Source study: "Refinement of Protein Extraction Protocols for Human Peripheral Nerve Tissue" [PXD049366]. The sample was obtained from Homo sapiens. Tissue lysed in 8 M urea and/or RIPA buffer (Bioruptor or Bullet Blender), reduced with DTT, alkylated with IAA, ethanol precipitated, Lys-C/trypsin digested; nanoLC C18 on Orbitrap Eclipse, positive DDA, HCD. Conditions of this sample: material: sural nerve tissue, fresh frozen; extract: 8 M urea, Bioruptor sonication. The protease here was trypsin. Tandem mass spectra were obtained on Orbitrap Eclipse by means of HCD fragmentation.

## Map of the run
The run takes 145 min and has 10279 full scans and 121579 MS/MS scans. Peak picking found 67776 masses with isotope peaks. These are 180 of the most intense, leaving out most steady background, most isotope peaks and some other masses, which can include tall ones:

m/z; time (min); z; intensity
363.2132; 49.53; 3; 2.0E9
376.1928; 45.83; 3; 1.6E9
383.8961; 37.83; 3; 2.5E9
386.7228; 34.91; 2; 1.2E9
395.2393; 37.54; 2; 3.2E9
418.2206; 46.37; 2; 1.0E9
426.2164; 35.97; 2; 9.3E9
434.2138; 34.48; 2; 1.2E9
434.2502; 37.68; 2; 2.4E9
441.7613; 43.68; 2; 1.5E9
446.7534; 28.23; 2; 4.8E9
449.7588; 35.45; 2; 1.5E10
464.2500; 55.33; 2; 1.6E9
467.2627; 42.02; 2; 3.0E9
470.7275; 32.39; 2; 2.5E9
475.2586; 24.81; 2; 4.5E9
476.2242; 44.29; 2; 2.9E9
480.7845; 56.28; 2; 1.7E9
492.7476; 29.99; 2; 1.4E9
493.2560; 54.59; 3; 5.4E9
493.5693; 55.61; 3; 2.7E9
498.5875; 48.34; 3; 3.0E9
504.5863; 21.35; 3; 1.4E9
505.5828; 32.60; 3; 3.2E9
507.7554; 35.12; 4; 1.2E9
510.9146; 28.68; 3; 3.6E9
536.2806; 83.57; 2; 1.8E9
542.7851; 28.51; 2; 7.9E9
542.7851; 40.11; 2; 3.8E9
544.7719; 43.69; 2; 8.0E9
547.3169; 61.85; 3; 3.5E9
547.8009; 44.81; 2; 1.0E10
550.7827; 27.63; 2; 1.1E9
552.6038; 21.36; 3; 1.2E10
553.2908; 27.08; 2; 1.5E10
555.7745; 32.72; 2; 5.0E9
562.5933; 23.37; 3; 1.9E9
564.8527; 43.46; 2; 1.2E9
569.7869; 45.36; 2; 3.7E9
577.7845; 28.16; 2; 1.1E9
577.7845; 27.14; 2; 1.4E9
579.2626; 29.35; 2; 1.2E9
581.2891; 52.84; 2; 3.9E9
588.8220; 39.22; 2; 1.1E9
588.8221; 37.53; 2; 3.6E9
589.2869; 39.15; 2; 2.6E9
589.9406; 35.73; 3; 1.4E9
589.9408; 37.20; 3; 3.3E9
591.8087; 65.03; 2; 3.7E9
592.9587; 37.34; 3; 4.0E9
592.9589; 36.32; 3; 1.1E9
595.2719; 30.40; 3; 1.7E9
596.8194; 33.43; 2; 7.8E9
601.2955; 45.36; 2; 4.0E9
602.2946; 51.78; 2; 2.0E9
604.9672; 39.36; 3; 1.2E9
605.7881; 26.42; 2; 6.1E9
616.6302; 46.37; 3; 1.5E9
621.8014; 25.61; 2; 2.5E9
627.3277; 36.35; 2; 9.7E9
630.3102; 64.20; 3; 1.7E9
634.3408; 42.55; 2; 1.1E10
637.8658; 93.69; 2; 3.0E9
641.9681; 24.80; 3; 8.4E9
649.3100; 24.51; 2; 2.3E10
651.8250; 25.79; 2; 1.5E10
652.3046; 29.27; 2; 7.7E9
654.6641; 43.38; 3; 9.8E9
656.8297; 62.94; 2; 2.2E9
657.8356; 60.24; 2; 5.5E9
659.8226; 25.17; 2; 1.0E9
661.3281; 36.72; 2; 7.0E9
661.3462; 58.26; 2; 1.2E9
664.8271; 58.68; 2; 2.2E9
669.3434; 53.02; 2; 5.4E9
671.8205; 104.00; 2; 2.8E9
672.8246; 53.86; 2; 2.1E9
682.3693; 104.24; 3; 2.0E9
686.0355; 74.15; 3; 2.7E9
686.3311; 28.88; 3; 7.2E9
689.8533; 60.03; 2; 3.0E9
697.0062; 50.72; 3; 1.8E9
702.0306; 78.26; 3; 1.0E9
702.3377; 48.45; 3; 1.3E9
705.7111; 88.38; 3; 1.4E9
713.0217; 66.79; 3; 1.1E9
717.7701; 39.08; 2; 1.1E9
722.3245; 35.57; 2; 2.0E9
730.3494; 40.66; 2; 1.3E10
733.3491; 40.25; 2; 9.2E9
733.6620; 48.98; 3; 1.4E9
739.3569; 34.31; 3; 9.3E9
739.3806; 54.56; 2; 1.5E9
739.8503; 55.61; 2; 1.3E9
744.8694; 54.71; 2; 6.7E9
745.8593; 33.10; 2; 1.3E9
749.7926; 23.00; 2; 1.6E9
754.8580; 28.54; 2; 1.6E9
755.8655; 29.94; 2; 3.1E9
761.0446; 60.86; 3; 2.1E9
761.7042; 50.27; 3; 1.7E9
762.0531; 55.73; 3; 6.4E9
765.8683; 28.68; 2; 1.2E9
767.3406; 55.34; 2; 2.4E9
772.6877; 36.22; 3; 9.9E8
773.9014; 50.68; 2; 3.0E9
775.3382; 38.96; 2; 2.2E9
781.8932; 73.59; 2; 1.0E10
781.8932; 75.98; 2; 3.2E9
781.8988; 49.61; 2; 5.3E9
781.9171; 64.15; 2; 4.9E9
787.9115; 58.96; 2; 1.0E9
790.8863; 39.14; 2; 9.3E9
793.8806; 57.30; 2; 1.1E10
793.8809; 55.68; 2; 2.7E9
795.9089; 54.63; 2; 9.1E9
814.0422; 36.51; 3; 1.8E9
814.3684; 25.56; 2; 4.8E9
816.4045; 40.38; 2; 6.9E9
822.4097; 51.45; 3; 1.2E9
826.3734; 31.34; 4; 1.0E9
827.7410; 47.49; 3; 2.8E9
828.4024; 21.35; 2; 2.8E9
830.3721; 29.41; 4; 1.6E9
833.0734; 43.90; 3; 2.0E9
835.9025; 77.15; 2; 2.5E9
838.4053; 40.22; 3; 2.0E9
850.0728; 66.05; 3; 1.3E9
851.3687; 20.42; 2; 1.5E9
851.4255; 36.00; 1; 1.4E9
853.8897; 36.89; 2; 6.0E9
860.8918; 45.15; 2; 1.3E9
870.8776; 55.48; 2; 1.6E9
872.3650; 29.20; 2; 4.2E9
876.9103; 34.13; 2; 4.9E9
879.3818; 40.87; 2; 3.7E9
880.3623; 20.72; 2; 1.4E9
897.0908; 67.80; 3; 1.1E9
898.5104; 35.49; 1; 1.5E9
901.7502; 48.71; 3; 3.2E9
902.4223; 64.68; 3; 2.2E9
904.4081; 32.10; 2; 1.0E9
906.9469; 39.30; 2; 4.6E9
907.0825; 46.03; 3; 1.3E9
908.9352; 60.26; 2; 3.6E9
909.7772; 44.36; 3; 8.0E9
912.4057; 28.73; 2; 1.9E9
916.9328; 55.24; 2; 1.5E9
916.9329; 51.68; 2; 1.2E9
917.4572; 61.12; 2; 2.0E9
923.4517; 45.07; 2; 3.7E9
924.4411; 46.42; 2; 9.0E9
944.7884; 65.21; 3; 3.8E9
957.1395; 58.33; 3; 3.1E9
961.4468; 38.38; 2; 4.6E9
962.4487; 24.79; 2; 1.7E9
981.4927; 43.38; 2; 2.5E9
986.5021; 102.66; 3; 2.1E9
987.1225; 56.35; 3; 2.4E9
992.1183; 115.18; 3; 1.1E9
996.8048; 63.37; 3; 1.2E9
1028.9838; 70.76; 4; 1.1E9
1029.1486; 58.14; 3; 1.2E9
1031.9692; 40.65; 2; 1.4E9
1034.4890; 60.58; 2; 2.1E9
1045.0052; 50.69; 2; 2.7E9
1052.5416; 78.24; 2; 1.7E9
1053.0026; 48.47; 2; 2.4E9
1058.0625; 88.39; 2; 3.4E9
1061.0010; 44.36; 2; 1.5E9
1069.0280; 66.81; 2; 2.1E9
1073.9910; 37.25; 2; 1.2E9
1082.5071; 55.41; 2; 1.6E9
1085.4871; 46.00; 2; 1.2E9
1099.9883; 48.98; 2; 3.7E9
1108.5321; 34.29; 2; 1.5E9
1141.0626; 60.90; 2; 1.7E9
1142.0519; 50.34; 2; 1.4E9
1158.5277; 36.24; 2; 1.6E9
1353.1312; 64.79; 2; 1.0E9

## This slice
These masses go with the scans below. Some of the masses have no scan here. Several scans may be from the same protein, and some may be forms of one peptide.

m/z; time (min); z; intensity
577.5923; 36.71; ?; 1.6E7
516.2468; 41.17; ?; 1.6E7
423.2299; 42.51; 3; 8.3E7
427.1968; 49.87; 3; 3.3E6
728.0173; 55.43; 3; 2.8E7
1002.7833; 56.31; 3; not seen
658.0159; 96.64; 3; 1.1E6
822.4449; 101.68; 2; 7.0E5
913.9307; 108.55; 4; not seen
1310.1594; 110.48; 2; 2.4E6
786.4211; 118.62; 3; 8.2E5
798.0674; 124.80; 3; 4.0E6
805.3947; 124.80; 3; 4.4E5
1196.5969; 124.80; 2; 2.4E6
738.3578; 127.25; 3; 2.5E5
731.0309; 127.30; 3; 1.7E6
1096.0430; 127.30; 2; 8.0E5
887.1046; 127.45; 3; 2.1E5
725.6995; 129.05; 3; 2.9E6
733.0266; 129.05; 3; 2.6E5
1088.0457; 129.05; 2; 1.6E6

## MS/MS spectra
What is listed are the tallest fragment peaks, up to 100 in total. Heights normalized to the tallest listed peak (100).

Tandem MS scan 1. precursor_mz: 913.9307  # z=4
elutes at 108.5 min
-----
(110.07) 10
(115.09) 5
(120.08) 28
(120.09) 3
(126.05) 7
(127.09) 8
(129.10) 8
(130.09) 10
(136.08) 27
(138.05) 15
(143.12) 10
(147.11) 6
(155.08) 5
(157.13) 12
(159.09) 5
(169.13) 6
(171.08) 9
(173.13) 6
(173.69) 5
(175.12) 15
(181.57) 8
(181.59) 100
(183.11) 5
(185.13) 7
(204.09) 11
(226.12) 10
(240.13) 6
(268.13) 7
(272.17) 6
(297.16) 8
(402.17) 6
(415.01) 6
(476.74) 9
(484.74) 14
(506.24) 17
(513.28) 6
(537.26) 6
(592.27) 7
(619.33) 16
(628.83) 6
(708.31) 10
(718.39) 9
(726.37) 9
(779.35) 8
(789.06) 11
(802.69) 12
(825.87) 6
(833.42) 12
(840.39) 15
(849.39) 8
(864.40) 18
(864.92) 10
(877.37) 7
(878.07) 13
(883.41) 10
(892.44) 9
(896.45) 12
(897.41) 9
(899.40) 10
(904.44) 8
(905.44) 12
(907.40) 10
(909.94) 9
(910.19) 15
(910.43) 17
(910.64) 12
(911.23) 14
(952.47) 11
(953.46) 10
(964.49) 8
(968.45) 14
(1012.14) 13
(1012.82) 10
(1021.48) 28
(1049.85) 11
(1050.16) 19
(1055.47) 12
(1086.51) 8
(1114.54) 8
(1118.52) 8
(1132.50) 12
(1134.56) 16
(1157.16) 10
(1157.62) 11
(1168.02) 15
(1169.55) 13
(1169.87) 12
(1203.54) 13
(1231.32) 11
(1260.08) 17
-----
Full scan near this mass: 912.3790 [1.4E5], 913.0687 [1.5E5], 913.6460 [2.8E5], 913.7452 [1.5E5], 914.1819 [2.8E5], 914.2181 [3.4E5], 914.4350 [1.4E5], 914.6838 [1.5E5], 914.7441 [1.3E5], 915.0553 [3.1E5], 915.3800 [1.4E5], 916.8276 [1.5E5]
Proposed peptide: AIVDC(cam)GFEHPSEVQ(deam)HEC(cam)IPQAILGMDVLC(cam)QAK, tentative; or AIVDC(cam)GFEHPSEVQHEC(cam)IPQ(deam)AILGMDVLC(cam)QAK, doubtful
Positional isomers that this scan does not fully resolve.
From: Spliceosome RNA helicase DDX39B (DDX39B, Q13838) (or a close relative), if the peptide is right
Assignments for the first candidate: 1021.48: y9, 120.08: imm F, 1260.08: b22^2, 506.24: y4, 619.33: y5, 1134.56: y10, 840.39: b22^3, 1168.02: b20^2, 1203.54: b21^2, 878.07: b23^3, 1169.55: b31^3, 1012.14: b27^3, 833.42: y7, 157.13: a2, 1055.47: b18^2, 802.69: b21^3, 1049.85: b28^3, 110.07: imm H, 130.09: y1-NH3, 718.39: y6, 297.16: internal PQA, 964.49: y17-H2O^2, 129.10: y1-H2O, 185.13: b2, 147.11: y1

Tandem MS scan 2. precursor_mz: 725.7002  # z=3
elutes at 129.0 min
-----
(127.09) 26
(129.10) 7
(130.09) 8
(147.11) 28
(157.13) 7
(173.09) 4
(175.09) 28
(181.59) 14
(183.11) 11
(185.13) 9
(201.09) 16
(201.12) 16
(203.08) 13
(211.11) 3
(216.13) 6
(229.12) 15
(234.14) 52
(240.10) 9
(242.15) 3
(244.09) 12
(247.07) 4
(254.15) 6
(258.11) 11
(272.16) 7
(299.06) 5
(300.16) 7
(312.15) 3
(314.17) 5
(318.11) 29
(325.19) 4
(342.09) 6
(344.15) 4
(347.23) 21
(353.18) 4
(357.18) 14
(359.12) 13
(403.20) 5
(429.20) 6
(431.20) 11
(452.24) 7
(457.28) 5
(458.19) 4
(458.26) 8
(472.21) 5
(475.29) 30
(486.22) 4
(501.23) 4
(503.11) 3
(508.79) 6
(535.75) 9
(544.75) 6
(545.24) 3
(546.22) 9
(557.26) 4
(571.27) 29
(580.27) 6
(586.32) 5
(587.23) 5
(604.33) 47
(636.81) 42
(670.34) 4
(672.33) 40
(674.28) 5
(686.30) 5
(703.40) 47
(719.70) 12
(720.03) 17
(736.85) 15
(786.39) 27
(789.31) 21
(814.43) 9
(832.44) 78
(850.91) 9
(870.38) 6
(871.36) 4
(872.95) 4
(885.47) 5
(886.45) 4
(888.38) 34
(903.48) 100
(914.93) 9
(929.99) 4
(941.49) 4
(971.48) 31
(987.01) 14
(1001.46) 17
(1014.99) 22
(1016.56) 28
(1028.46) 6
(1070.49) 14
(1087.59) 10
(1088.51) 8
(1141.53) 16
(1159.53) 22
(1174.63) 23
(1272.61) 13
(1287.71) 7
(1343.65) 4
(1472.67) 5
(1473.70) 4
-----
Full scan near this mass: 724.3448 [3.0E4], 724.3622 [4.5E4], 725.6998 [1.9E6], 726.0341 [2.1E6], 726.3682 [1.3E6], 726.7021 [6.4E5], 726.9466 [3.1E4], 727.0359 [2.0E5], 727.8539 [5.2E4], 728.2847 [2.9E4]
Proposed peptide: AMDLDQDVLSALAEVEQLSK, confident
From: Laminin subunit beta-1 (LAMB1, P07942)
Assignments: 903.48: y8, 832.44: y7, 234.14: y2, 604.33: y5, 703.40: y6, 888.38: b8, 475.29: y4, 318.11: b3, 147.11: y1, 1016.56: y9, 175.09: a2, 1174.63: y11, 1159.53: b11, 789.31: b7, 347.23: y3, 1001.46: b9, 720.03: prec-NH3^3, 1141.53: b11-H2O, 201.12: internal LS, 201.09: internal AE, 229.12: internal DL, 1070.49: b10-H2O, 357.18: internal LDQ, 987.01: y18^2, 203.08: b2, 1272.61: b12, 359.12: internal DQD, 244.09: internal DQ, 719.70: prec-H2O^3, 258.11: internal EQ, 183.11: internal LS-H2O, 431.20: b4, 1087.59: y10, 240.10: internal EQ-H2O, 814.43: y7-H2O, 546.22: b5, 185.13: internal AL, 458.26: y4-NH3, 130.09: y1-NH3, 129.10: y1-H2O, 157.13: internal AL-CO, 1287.71: y12, 452.24: y8^2, 272.16: internal LSA, 300.16: internal AEV, 216.13: y2-H2O, 254.15: internal LSA-H2O, 508.79: y9^2, 429.20: internal AEVE, 457.28: y4-H2O, 403.20: a4, 472.21: internal DLDQ, 674.28: b6, 314.17: internal LAE, 885.47: y8-H2O, 586.32: y5-H2O, 458.19: internal DQDV, 872.95: y16^2, 486.22: internal EVEQ, 247.07: internal MD, 173.09: internal AE-CO, 886.45: y8-NH3, 344.15: internal DLD, 1343.65: b13, 242.15: internal QL

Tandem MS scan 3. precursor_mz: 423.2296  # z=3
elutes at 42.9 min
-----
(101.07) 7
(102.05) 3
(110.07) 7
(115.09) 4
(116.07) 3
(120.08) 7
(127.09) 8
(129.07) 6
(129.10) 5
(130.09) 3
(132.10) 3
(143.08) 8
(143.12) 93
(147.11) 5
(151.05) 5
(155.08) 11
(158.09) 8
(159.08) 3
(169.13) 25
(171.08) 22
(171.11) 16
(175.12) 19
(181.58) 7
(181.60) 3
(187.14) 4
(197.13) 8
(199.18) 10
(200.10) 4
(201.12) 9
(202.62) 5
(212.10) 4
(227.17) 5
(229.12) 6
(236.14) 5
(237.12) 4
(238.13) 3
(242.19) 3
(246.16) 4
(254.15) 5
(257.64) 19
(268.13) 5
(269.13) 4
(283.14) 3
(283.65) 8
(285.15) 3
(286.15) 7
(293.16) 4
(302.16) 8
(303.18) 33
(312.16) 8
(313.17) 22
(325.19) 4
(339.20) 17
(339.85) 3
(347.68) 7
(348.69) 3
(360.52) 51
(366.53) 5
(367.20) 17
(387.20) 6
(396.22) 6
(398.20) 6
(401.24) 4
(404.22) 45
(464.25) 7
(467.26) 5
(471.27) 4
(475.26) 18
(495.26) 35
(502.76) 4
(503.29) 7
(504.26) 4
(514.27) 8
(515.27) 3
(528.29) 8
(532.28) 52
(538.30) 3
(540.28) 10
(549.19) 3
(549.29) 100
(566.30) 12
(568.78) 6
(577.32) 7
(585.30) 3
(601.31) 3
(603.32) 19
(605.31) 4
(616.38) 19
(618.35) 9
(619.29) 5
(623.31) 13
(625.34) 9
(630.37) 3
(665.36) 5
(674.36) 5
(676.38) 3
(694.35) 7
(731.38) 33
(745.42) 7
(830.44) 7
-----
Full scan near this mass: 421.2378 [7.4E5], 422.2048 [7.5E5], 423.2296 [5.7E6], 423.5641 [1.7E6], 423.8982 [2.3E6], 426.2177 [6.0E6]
Proposed peptide: QLPPSAATVNNR, leaning
From: Spermatogenesis-associated protein 20 (SPATA20, Q8TB22), if the peptide is right
Assignments: 175.12: y1, 603.32: y5, 339.20: b3, 158.09: y1-NH3, 302.16: y5^2, 101.07: a1, 665.36: b7, 674.36: y6, 293.16: y5-H2O^2, 585.30: y5-H2O

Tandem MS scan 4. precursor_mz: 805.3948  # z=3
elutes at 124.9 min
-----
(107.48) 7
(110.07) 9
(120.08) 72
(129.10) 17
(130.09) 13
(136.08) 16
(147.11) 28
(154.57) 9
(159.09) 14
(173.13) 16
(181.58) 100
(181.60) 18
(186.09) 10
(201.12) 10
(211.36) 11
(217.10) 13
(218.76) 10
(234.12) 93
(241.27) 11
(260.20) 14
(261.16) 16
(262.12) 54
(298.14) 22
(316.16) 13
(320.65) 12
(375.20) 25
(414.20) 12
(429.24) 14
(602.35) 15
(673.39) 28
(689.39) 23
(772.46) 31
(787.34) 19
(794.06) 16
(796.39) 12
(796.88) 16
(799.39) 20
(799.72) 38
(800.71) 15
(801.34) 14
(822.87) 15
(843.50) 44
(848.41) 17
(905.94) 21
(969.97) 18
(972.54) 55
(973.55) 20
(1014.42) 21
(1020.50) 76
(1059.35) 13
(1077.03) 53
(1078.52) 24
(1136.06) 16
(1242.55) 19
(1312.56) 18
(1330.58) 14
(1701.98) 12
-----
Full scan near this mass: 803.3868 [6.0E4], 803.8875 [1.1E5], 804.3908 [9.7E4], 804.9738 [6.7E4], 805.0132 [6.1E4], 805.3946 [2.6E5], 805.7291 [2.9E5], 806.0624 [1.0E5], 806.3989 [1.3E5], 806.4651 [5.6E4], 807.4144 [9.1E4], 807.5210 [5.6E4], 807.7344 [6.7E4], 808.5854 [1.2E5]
Proposed peptide: NFLTQDSADLDSIEAVANEVLK and a sodium ion in place of a proton (+21.982 Da), position not fixed by the fragments, fairly confident
From: Laminin subunit beta-1 (LAMB1, P07942)
Assignments: 234.12: a2, 1020.50: y19^2, 120.08: imm F, 972.54: y9, 262.12: b2, 1077.03: y20^2, 843.50: y8, 799.72: prec-NH3^3, 772.46: y7, 673.39: y6, 147.11: y1, 375.20: b3, 1014.42: b9, 905.94: y17^2, 799.39: prec-H2O^3, 969.97: y18^2, 129.10: y1-H2O, 261.16: internal FL, 173.13: internal SI-CO, 602.35: y5, 429.24: internal LDSI, 260.20: y2, 130.09: y1-NH3, 414.20: internal VANE, 796.39: y15-NH3^2, 186.09: internal AN, 201.12: internal SI

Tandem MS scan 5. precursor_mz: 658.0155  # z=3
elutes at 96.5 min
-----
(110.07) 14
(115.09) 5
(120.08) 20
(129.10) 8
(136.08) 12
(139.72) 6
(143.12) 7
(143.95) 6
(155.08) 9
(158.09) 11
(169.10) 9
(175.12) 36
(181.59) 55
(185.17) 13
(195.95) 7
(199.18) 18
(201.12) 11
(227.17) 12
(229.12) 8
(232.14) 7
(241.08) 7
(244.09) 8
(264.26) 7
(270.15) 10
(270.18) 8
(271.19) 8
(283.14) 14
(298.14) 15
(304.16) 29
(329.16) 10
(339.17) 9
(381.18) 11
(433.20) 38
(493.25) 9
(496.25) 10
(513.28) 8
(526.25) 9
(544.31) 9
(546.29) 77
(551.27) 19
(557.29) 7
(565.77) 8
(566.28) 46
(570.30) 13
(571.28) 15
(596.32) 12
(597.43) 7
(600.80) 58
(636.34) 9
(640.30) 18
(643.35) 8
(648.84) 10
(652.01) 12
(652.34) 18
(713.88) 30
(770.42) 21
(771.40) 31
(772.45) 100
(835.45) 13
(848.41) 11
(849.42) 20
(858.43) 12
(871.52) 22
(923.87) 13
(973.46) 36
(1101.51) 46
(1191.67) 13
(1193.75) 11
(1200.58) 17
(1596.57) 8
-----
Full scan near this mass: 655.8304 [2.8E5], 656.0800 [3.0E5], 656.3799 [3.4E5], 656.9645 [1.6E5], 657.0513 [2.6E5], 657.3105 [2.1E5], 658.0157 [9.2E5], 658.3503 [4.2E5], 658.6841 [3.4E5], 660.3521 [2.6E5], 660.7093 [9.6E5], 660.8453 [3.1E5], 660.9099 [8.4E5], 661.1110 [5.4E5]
Proposed peptide: GDRIESLSDQVLLLEER, confident
From: Epidermal growth factor-like protein 8 (EGFL8, Q99944)
Assignments: 772.45: y6, 546.29: y4, 600.80: b11^2, 1101.51: b10, 433.20: y3, 973.46: b9, 175.12: y1, 771.40: b7, 713.88: b13^2, 304.16: y2, 871.52: y7, 770.42: b14^2, 551.27: b10^2, 652.34: prec-NH3^3, 199.18: internal LL-CO, 640.30: b6-H2O, 1200.58: b11, 571.28: b5, 227.17: internal LL, 858.43: b8, 652.01: prec-H2O^3, 201.12: internal SL, 158.09: y1-NH3, 329.16: b3, 244.09: internal DQ

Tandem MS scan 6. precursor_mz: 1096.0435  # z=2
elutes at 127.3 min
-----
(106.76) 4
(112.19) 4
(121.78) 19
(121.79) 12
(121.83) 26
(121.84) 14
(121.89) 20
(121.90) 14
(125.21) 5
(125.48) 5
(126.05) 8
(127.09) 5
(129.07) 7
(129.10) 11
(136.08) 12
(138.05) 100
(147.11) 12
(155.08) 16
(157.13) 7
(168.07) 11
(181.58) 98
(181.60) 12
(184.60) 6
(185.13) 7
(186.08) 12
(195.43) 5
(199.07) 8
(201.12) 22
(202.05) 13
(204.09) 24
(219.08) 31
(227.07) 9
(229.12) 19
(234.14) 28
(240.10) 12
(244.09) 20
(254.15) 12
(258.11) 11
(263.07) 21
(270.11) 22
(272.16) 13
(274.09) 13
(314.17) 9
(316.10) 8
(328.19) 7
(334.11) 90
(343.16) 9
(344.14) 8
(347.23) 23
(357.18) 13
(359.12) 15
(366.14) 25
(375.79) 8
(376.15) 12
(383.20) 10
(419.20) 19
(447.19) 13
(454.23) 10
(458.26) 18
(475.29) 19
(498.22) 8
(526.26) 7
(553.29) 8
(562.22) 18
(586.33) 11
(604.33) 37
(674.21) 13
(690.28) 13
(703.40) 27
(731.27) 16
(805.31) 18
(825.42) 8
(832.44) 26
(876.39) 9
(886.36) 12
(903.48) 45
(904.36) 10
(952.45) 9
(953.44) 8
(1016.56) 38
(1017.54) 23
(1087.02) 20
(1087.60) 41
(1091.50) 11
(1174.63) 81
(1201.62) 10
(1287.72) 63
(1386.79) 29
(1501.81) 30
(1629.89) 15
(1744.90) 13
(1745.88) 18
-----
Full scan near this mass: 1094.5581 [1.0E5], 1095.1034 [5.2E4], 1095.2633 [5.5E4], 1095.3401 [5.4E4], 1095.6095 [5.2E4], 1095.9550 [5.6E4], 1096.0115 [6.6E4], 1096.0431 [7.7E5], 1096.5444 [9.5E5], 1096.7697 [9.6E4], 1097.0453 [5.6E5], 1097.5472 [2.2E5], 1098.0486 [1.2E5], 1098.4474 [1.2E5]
Against scan 2, the neutral mass is about 15.99 Da heavier. Recurring here: that scan's y5, y6, y7, y8, y9, y10, y11 and y12. Shifted by that mass: scan 2's b2 to 219.08, b3 to 334.11, b4 to 447.19, b5 to 562.22, b6 to 690.28.
Proposed peptide: AM(ox)DLDQDVLSALAEVEQLSK, confident
From: Laminin subunit beta-1 (LAMB1, P07942)
Assignments: 334.11: b3, 1174.63: y11, 1287.72: y12, 903.48: y8, 1087.60: y10, 1016.56: y9, 604.33: y5, 219.08: b2, 1501.81: y14, 1386.79: y13, 234.14: y2, 703.40: y6, 832.44: y7, 347.23: y3, 270.11: b3-CH4SO, 201.12: internal LS, 263.07: internal M(ox)D, 244.09: internal DQ, 475.29: y4, 229.12: internal DL, 419.20: a4, 562.22: b5, 805.31: b7, 458.26: y4-NH3, 155.08: b2-CH4SO, 359.12: internal DQD, 1629.89: y15, 357.18: internal LDQ, 1744.90: y16, 690.28: b6, 447.19: b4, 272.16: internal LSA, 886.36: b8-H2O, 147.11: y1, 254.15: internal LSA-H2O, 376.15: internal M(ox)DL, 240.10: internal EQ-H2O, 258.11: internal EQ, 129.10: y1-H2O, 904.36: b8, 383.20: b4-CH4SO, 314.17: internal LAE, 343.16: internal QDV, 344.14: internal DLD, 498.22: b5-CH4SO, 316.10: b3-H2O, 185.13: internal AL, 328.19: internal DVL, 157.13: internal AL-CO

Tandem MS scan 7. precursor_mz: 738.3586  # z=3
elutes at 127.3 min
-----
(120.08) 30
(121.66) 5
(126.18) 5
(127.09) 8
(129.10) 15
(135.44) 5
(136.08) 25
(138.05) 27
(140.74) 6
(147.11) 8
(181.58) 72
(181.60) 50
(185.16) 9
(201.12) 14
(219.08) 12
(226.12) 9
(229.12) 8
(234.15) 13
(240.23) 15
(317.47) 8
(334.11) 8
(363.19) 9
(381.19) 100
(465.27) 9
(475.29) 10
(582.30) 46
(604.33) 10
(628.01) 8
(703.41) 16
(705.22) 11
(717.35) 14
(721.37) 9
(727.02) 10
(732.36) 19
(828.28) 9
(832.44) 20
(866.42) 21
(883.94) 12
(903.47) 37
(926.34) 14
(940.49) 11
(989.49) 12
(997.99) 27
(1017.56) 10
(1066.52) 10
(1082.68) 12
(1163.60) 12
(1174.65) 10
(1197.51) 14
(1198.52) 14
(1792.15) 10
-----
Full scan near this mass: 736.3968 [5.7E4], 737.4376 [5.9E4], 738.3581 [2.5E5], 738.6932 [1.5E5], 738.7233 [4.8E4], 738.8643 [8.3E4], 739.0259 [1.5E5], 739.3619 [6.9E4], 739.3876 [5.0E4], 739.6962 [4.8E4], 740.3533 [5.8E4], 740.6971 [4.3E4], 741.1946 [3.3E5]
Compared with scan 6, the neutral mass is about 21.98 Da heavier. Shared peaks include that scan's y1, y2, y4, y5, y6, y7, y8 and y11. Shifted by that mass: scan 6's b8 to 926.34.
Proposed peptide: AM(ox)DLDQDVLSALAEVEQLSK plus a sodium ion in place of a proton (+21.982 Da), site not determined, fairly confident
From: Laminin subunit beta-1 (LAMB1, P07942)
Assignments: 903.47: y8, 997.99: y18^2, 832.44: y7, 732.36: prec-H2O^3, 703.41: y6, 129.10: y1-H2O, 926.34: b8, 1197.51: b11, 234.15: y2, 989.49: y18-NH3^2, 883.94: y16^2, 219.08: b2, 940.49: y17^2, 604.33: y5, 1174.65: y11, 475.29: y4, 147.11: y1, 334.11: b3

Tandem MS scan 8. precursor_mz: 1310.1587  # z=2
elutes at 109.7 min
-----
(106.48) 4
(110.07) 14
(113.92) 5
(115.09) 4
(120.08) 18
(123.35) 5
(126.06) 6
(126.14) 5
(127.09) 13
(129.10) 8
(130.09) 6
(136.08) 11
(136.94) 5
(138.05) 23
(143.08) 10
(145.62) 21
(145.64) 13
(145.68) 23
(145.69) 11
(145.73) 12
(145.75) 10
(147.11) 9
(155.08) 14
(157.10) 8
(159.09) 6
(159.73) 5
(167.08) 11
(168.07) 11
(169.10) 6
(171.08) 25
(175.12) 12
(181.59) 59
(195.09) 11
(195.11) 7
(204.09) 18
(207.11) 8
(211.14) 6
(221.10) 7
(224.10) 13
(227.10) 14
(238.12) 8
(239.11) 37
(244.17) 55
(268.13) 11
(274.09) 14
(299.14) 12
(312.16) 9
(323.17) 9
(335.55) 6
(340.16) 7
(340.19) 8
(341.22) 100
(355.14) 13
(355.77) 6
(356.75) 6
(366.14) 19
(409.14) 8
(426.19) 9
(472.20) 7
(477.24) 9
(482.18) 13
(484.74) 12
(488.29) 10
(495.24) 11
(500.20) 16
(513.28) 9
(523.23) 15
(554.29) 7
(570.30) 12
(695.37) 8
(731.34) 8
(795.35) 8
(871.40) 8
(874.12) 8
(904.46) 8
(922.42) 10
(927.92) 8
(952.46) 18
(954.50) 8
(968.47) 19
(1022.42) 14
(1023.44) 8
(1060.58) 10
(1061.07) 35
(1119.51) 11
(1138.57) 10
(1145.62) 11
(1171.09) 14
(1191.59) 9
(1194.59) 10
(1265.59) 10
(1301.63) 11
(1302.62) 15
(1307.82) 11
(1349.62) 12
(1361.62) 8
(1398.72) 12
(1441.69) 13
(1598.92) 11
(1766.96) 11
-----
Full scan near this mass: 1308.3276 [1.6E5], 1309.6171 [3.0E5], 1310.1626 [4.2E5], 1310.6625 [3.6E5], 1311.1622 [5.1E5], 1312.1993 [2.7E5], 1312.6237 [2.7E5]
Proposed peptide: THTC(cam)PPC(cam)PAPELLGGPSVFLFPPK, fairly confident
From: Immunoglobulin gamma-1 heavy chain (P0DOX5) (or a close relative)
Assignments: 341.22: y3, 244.17: y2, 239.11: b2, 120.08: imm F, 500.20: b4, 523.23: internal PPC(cam)PA, 1022.42: b9, 110.07: imm H, 355.14: internal C(cam)PP, 482.18: b4-H2O, 299.14: internal GGPS, 1301.63: prec-NH3^2, 1145.62: y11, 488.29: y4, 1060.58: y20^2, 312.16: a3, 147.11: y1, 1361.62: b12, 954.50: y18-H2O^2, 129.10: y1-H2O, 340.16: b3, 221.10: b2-H2O, 130.09: y1-NH3

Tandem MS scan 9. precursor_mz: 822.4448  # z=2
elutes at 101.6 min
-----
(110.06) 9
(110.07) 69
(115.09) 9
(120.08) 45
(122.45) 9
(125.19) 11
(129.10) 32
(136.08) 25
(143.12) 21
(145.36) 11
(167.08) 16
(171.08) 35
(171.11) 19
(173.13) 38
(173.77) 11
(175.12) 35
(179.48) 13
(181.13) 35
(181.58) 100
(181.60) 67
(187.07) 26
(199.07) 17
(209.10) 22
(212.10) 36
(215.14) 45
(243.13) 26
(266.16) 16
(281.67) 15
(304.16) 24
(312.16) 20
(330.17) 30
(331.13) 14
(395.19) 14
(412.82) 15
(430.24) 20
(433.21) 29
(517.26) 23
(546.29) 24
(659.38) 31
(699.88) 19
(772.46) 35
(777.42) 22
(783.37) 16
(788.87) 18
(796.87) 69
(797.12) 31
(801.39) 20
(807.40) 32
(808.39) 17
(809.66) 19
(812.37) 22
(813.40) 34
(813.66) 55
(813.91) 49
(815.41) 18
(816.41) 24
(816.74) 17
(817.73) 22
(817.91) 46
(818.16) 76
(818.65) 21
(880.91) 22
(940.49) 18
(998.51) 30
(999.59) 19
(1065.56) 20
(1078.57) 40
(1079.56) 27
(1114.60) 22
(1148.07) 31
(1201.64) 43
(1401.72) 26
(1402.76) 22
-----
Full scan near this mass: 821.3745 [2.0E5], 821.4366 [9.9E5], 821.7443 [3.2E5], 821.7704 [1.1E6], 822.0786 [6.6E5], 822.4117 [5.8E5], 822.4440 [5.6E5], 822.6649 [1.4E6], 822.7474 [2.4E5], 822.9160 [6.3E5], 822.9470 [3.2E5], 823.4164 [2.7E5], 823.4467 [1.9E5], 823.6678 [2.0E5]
Compared with scan 5, this peptide measures about 328.15 Da lighter. Recurring here: scan 5's y1, y2, y3, y4 and y6. Shifted by that mass: that scan's b5 to 243.13 (b2 here).
Proposed peptide: IESLSDQVLLLEER, confident
From: Epidermal growth factor-like protein 8 (EGFL8, Q99944)
Assignments: 215.14: a2, 1201.64: y10, 772.46: y6, 175.12: y1, 659.38: y5, 330.17: b3, 433.21: y3, 243.13: b2, 546.29: y4, 304.16: y2, 1114.60: y9, 312.16: b3-H2O, 999.59: y8

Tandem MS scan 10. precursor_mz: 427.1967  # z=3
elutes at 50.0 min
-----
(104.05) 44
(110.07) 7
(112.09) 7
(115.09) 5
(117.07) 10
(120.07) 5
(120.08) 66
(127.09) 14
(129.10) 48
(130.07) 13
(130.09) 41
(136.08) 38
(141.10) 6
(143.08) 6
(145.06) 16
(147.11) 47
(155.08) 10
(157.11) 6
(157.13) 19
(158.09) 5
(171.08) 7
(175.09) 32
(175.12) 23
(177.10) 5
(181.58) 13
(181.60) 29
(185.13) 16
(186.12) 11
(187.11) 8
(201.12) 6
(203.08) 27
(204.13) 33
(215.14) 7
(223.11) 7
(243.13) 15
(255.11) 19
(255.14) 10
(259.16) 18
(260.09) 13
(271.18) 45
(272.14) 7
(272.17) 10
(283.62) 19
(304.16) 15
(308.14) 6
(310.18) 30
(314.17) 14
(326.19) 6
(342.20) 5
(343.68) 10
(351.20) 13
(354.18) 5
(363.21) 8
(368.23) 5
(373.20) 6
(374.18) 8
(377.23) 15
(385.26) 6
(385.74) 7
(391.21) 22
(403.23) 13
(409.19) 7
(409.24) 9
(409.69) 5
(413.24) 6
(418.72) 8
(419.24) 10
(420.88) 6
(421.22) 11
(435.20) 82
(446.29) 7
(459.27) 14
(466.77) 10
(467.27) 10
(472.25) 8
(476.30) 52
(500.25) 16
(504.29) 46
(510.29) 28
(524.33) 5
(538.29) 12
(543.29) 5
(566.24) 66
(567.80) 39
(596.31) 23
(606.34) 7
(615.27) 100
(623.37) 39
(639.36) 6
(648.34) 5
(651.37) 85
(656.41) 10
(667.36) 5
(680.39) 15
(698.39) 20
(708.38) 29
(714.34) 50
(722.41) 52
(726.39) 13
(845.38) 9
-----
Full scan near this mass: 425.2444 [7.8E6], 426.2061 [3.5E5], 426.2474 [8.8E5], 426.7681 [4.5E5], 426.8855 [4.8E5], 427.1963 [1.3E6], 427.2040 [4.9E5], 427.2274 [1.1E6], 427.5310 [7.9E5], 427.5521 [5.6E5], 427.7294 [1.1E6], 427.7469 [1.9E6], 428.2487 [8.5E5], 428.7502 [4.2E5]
Proposed peptide: DRVEDVMMER, confident
From: Laminin subunit beta-1 (LAMB1, P07942)
Assignments: 615.27: b5, 435.20: y3, 566.24: y4, 714.34: b6, 104.05: imm M, 175.12: y1, 283.62: y4^2, 255.11: b2-NH3, 500.25: b4, 304.16: y2, 845.38: b7, 472.25: a4, 272.14: b2, 112.09: imm R-NH3, 157.11: y1-H2O, 308.14: b5^2, 177.10: b3-H2O^2, 354.18: b3-NH3, 158.09: y1-NH3
Probable co-eluting peptide: RFSLFGK/2 at m/z 427.75, with 147.11: y1, 204.13: y2, 351.20: y3, 391.21: b3, 504.29: b4, 698.39: y6, 708.38: b6

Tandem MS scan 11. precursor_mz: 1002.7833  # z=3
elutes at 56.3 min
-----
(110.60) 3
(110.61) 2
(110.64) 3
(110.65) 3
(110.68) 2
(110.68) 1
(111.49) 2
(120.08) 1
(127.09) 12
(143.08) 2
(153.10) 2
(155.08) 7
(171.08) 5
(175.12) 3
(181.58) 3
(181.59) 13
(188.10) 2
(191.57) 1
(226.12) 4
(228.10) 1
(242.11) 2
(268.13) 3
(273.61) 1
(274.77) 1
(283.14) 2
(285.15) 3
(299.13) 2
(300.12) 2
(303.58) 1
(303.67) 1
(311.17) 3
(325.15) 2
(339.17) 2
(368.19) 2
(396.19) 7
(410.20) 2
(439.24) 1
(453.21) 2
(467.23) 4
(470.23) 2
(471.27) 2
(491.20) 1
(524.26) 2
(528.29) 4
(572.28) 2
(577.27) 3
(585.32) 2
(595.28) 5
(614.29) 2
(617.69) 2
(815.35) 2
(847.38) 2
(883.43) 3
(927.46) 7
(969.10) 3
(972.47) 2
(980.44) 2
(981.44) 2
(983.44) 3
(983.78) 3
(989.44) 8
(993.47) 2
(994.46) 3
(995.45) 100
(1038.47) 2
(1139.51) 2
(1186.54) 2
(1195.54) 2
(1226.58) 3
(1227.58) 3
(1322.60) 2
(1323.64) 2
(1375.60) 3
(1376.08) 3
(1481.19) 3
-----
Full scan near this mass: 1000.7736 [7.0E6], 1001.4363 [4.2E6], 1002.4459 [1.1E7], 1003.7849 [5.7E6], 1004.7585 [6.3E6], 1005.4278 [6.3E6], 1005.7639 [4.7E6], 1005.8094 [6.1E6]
Proposed peptide: unidentified

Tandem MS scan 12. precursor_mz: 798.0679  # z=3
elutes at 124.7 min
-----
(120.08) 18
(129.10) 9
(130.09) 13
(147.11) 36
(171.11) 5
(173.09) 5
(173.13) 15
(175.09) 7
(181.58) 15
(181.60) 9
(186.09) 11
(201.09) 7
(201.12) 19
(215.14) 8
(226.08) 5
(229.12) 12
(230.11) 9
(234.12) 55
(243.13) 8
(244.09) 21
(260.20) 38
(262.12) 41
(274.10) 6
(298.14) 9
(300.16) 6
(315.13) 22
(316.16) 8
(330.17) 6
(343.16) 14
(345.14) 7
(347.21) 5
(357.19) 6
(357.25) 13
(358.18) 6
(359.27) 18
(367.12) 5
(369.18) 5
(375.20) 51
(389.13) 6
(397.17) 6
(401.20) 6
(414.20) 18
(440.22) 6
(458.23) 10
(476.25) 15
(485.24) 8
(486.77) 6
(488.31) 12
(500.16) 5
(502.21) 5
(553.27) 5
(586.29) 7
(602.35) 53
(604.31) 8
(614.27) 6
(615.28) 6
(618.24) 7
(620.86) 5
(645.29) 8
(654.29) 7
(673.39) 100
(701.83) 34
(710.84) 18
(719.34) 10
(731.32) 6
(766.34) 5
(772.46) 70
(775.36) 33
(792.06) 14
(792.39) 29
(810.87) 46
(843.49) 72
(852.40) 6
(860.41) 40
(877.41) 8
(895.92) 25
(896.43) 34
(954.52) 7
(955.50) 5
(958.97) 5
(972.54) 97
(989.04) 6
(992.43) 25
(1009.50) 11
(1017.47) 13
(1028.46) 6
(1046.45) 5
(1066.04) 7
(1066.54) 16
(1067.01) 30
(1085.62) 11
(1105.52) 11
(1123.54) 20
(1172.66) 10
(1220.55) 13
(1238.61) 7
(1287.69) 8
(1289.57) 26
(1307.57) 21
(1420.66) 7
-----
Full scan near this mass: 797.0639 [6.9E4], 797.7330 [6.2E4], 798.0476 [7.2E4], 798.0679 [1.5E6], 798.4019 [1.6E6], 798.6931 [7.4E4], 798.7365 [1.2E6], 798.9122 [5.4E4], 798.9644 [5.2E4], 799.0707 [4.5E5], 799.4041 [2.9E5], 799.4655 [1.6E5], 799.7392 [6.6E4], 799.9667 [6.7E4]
Against scan 4, this peptide measures about 21.98 Da lighter. Recurring here: that scan's b3, y1, y2, y5, y6, y7, y8 and y9. Shifted by that mass, divided by the ion's charge: that scan's b9 to 992.43, y18^2 to 958.97, y19^2 to 1009.50, y20^2 to 1066.04.
Proposed peptide: NFLTQDSADLDSIEAVANEVLK, confident
From: Laminin subunit beta-1 (LAMB1, P07942)
Assignments: 673.39: y6, 972.54: y9, 843.49: y8, 772.46: y7, 234.12: a2, 602.35: y5, 375.20: b3, 262.12: b2, 260.20: y2, 147.11: y1, 792.39: prec-NH3^3, 1289.57: b12-H2O, 992.43: b9, 315.13: internal ANE, 1307.57: b12, 244.09: internal QD, 201.12: internal SI, 120.08: imm F, 359.27: y3, 414.20: internal VANE, 1066.54: y20^2 iso1, 173.13: internal SI-CO, 476.25: b4, 792.06: prec-H2O^3, 343.16: internal NEV, 1220.55: b11, 130.09: y1-NH3, 229.12: internal DL, 488.31: y4, 1085.62: y10, 1105.52: b10, 186.09: internal AN, 1009.50: y19^2, 719.34: b6, 1172.66: y11, 129.10: y1-H2O, 230.11: internal TQ, 1287.69: y12, 604.31: b5, 215.14: internal LT, 243.13: internal IE, 877.41: b8, 345.14: internal TQD, 586.29: b5-H2O, 954.52: y9-H2O, 1420.66: b13, 201.09: internal EA, 1066.04: y20^2, 357.19: b3-H2O, 401.20: internal SIEA, 486.77: y9^2, 300.16: internal ADL, 330.17: internal SIE, 389.13: internal DSAD, 274.10: internal DSA, 358.18: b3-NH3, 958.97: y18^2, 347.21: a3, 955.50: y9-NH3, 173.09: internal EA-CO, 171.11: internal AV

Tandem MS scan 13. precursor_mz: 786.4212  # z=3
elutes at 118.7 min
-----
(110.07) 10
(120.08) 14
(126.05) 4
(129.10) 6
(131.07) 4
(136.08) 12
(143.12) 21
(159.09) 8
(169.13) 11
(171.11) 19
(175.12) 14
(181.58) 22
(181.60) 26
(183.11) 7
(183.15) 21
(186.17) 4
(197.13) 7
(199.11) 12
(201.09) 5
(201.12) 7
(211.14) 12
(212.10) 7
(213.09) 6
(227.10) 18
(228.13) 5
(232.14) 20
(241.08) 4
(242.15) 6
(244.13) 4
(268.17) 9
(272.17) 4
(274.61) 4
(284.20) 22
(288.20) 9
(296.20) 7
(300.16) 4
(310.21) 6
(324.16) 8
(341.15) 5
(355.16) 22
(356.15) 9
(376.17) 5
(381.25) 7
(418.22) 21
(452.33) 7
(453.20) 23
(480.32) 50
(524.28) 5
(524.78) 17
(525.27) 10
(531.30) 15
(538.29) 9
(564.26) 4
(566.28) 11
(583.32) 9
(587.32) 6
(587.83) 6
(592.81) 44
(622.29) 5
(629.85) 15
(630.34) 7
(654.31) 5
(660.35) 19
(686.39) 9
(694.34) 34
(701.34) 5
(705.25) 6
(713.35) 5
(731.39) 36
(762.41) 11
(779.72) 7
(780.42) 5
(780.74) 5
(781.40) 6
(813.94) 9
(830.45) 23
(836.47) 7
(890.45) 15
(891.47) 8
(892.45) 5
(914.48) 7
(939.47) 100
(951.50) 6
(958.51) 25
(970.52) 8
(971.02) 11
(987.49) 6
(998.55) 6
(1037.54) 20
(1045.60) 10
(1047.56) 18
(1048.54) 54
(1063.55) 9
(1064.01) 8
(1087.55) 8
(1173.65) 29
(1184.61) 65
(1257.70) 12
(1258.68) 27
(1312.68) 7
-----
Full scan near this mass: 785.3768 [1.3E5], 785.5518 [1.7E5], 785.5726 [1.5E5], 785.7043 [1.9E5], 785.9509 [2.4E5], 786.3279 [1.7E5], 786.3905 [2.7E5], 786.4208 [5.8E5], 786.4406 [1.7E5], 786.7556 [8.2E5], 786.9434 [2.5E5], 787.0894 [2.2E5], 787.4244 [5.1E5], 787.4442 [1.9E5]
Proposed peptide: AVLPVPPEELQPEQVAELWGR, confident
From: Epidermal growth factor-like protein 8 (EGFL8, Q99944)
Assignments: 939.47: y16^2, 1184.61: y10, 480.32: b5, 592.81: y10^2, 731.39: y6, 694.34: internal PPEELQ, 1173.65: b11, 958.51: y8, 830.45: y7, 453.20: internal PPEE, 355.16: internal QPE, 284.20: b3, 143.12: a2, 418.22: y3, 183.15: internal LP-CO, 1037.54: y18^2, 232.14: y2, 171.11: b2, 660.35: y5, 227.10: internal PE, 531.30: y4, 175.12: y1, 199.11: internal PE-CO, 211.14: internal LP, 169.13: internal PV-CO, 566.28: internal PPEEL, 1045.60: b10, 525.27: internal PEQVA, 356.15: internal PEE, 324.16: internal PPE, 159.09: imm W, 1087.55: y9, 381.25: b4, 197.13: internal PV, 310.21: internal VLP, 242.15: internal LQ, 780.42: prec-H2O^3, 228.13: internal QV, 780.74: prec-NH3^3, 201.09: internal AE, 654.31: internal PEQVAE, 300.16: internal VAE

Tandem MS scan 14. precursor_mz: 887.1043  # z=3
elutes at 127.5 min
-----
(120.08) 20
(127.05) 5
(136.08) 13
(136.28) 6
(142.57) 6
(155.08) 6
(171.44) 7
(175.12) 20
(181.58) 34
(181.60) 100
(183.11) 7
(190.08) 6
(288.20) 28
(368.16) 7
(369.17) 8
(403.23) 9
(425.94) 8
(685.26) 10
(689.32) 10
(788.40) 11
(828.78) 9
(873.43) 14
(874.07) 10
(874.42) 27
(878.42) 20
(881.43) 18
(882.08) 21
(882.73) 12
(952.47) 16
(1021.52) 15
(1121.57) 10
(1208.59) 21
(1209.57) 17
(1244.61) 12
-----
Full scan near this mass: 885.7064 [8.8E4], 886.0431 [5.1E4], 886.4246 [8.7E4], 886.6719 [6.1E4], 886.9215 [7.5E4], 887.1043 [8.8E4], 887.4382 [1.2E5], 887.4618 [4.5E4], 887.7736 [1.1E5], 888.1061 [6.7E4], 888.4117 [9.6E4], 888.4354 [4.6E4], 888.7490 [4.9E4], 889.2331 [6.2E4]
Proposed peptide: N(deam)GQGFALVYSITAQSTFNDLQDLR, leaning; or NGQ(deam)GFALVYSITAQSTFNDLQDLR, doubtful
Positional isomers that this scan does not fully resolve.
From: Ras-related protein Rap-1b (RAP1B, P61224) (or a close relative)
Assignments for the first candidate: 288.20: y2, 1208.59: y10, 175.12: y1, 120.08: imm F, 881.43: prec-NH3^3, 873.43: y7, 136.08: imm Y, 788.40: b8, 1121.57: y9, 689.32: b7, 403.23: y3

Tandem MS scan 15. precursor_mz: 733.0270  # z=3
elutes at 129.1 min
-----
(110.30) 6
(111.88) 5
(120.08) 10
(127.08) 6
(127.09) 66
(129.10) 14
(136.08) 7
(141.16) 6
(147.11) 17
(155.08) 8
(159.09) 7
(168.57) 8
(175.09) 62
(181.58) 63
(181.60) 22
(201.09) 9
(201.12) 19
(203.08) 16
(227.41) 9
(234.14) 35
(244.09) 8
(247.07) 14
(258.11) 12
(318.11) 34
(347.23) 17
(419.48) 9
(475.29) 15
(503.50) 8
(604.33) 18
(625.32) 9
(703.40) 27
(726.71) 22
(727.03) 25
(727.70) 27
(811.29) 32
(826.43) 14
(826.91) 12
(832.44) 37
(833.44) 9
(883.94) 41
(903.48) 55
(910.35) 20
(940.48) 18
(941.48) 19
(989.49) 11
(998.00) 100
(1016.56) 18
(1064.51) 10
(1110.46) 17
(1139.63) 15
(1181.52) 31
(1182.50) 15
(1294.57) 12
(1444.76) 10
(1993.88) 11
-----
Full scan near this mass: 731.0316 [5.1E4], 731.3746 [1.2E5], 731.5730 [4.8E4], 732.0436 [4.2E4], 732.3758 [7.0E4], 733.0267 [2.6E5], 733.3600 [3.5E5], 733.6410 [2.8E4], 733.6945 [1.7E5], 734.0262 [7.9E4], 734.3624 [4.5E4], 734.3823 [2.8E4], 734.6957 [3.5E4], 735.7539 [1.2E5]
Relative to scan 7, the neutral mass is about 15.99 Da lighter. The peaks in common include that scan's y4, y5, y6, y7, y8, y16^2, y17^2 and y18^2. Moved by the same mass: scan 7's b2 to 203.08, b3 to 318.11, b8 to 910.35, b11 to 1181.52.
Proposed peptide: AMDLDQDVLSALAEVEQLSK with a sodium ion in place of a proton (+21.982 Da) (unlocalised), fairly confident
From: Laminin subunit beta-1 (LAMB1, P07942)
Assignments: 998.00: y18^2, 175.09: a2, 903.48: y8, 883.94: y16^2, 832.44: y7, 234.14: y2, 318.11: b3, 811.29: b7, 1181.52: b11, 703.40: y6, 727.03: prec-H2O^3, 910.35: b8, 201.12: internal LS, 604.33: y5, 940.48: y17^2, 1016.56: y9, 1110.46: b10, 147.11: y1, 347.23: y3, 203.08: b2, 475.29: y4, 826.43: y15^2, 247.07: internal MD, 129.10: y1-H2O, 258.11: internal EQ, 989.49: y18-NH3^2, 201.09: internal AE, 244.09: internal DQ

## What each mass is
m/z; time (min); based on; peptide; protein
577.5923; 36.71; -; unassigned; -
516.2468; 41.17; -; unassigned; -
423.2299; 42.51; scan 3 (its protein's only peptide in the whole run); QLPPSAATVNNR (uncertain); SPATA20, if the peptide is right (rests on one peptide)
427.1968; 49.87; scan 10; DRVEDVMMER; LAMB1
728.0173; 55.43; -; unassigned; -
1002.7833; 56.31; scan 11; unassigned; -
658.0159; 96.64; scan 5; GDRIESLSDQVLLLEER; EGFL8
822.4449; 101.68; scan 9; IESLSDQVLLLEER; EGFL8
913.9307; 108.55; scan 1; AIVDC(cam)GFEHPSEVQ(deam)HEC(cam)IPQAILGMDVLC(cam)QAK (uncertain); DDX39B (or a close relative), if the peptide is right
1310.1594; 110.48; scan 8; THTC(cam)PPC(cam)PAPELLGGPSVFLFPPK; Immunoglobulin gamma-1 heavy chain (P0DOX5) (or a close relative)
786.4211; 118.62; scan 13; AVLPVPPEELQPEQVAELWGR; EGFL8
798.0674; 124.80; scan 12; NFLTQDSADLDSIEAVANEVLK; LAMB1
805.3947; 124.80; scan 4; NFLTQDSADLDSIEAVANEVLK with a sodium ion in place of a proton (+21.982 Da) (unlocalised); LAMB1
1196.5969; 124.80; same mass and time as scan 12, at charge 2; NFLTQDSADLDSIEAVANEVLK; LAMB1
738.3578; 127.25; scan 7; AM(ox)DLDQDVLSALAEVEQLSK plus a sodium ion in place of a proton (+21.982 Da), site not determined; LAMB1
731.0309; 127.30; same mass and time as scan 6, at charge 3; AM(ox)DLDQDVLSALAEVEQLSK; LAMB1
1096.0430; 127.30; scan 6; AM(ox)DLDQDVLSALAEVEQLSK; LAMB1
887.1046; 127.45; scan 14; N(deam)GQGFALVYSITAQSTFNDLQDLR (site uncertain); RAP1B (or a close relative)
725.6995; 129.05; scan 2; AMDLDQDVLSALAEVEQLSK; LAMB1
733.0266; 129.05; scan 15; AMDLDQDVLSALAEVEQLSK plus a sodium ion in place of a proton (+21.982 Da), site not determined; LAMB1
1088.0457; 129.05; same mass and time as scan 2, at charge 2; AMDLDQDVLSALAEVEQLSK; LAMB1

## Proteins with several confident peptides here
- Scans 2, 4, 6, 7, 10, 12 and 15: 3 peptides of Laminin subunit beta-1 (LAMB1, P07942). These scans cover residues 1354-1363, 1444-1463 and 1509-1530 of its 1786 residues.
- Scans 5, 9 and 13: 3 peptides of Epidermal growth factor-like protein 8 (EGFL8, Q99944). These scans cover residues 238-275 of its 293 residues.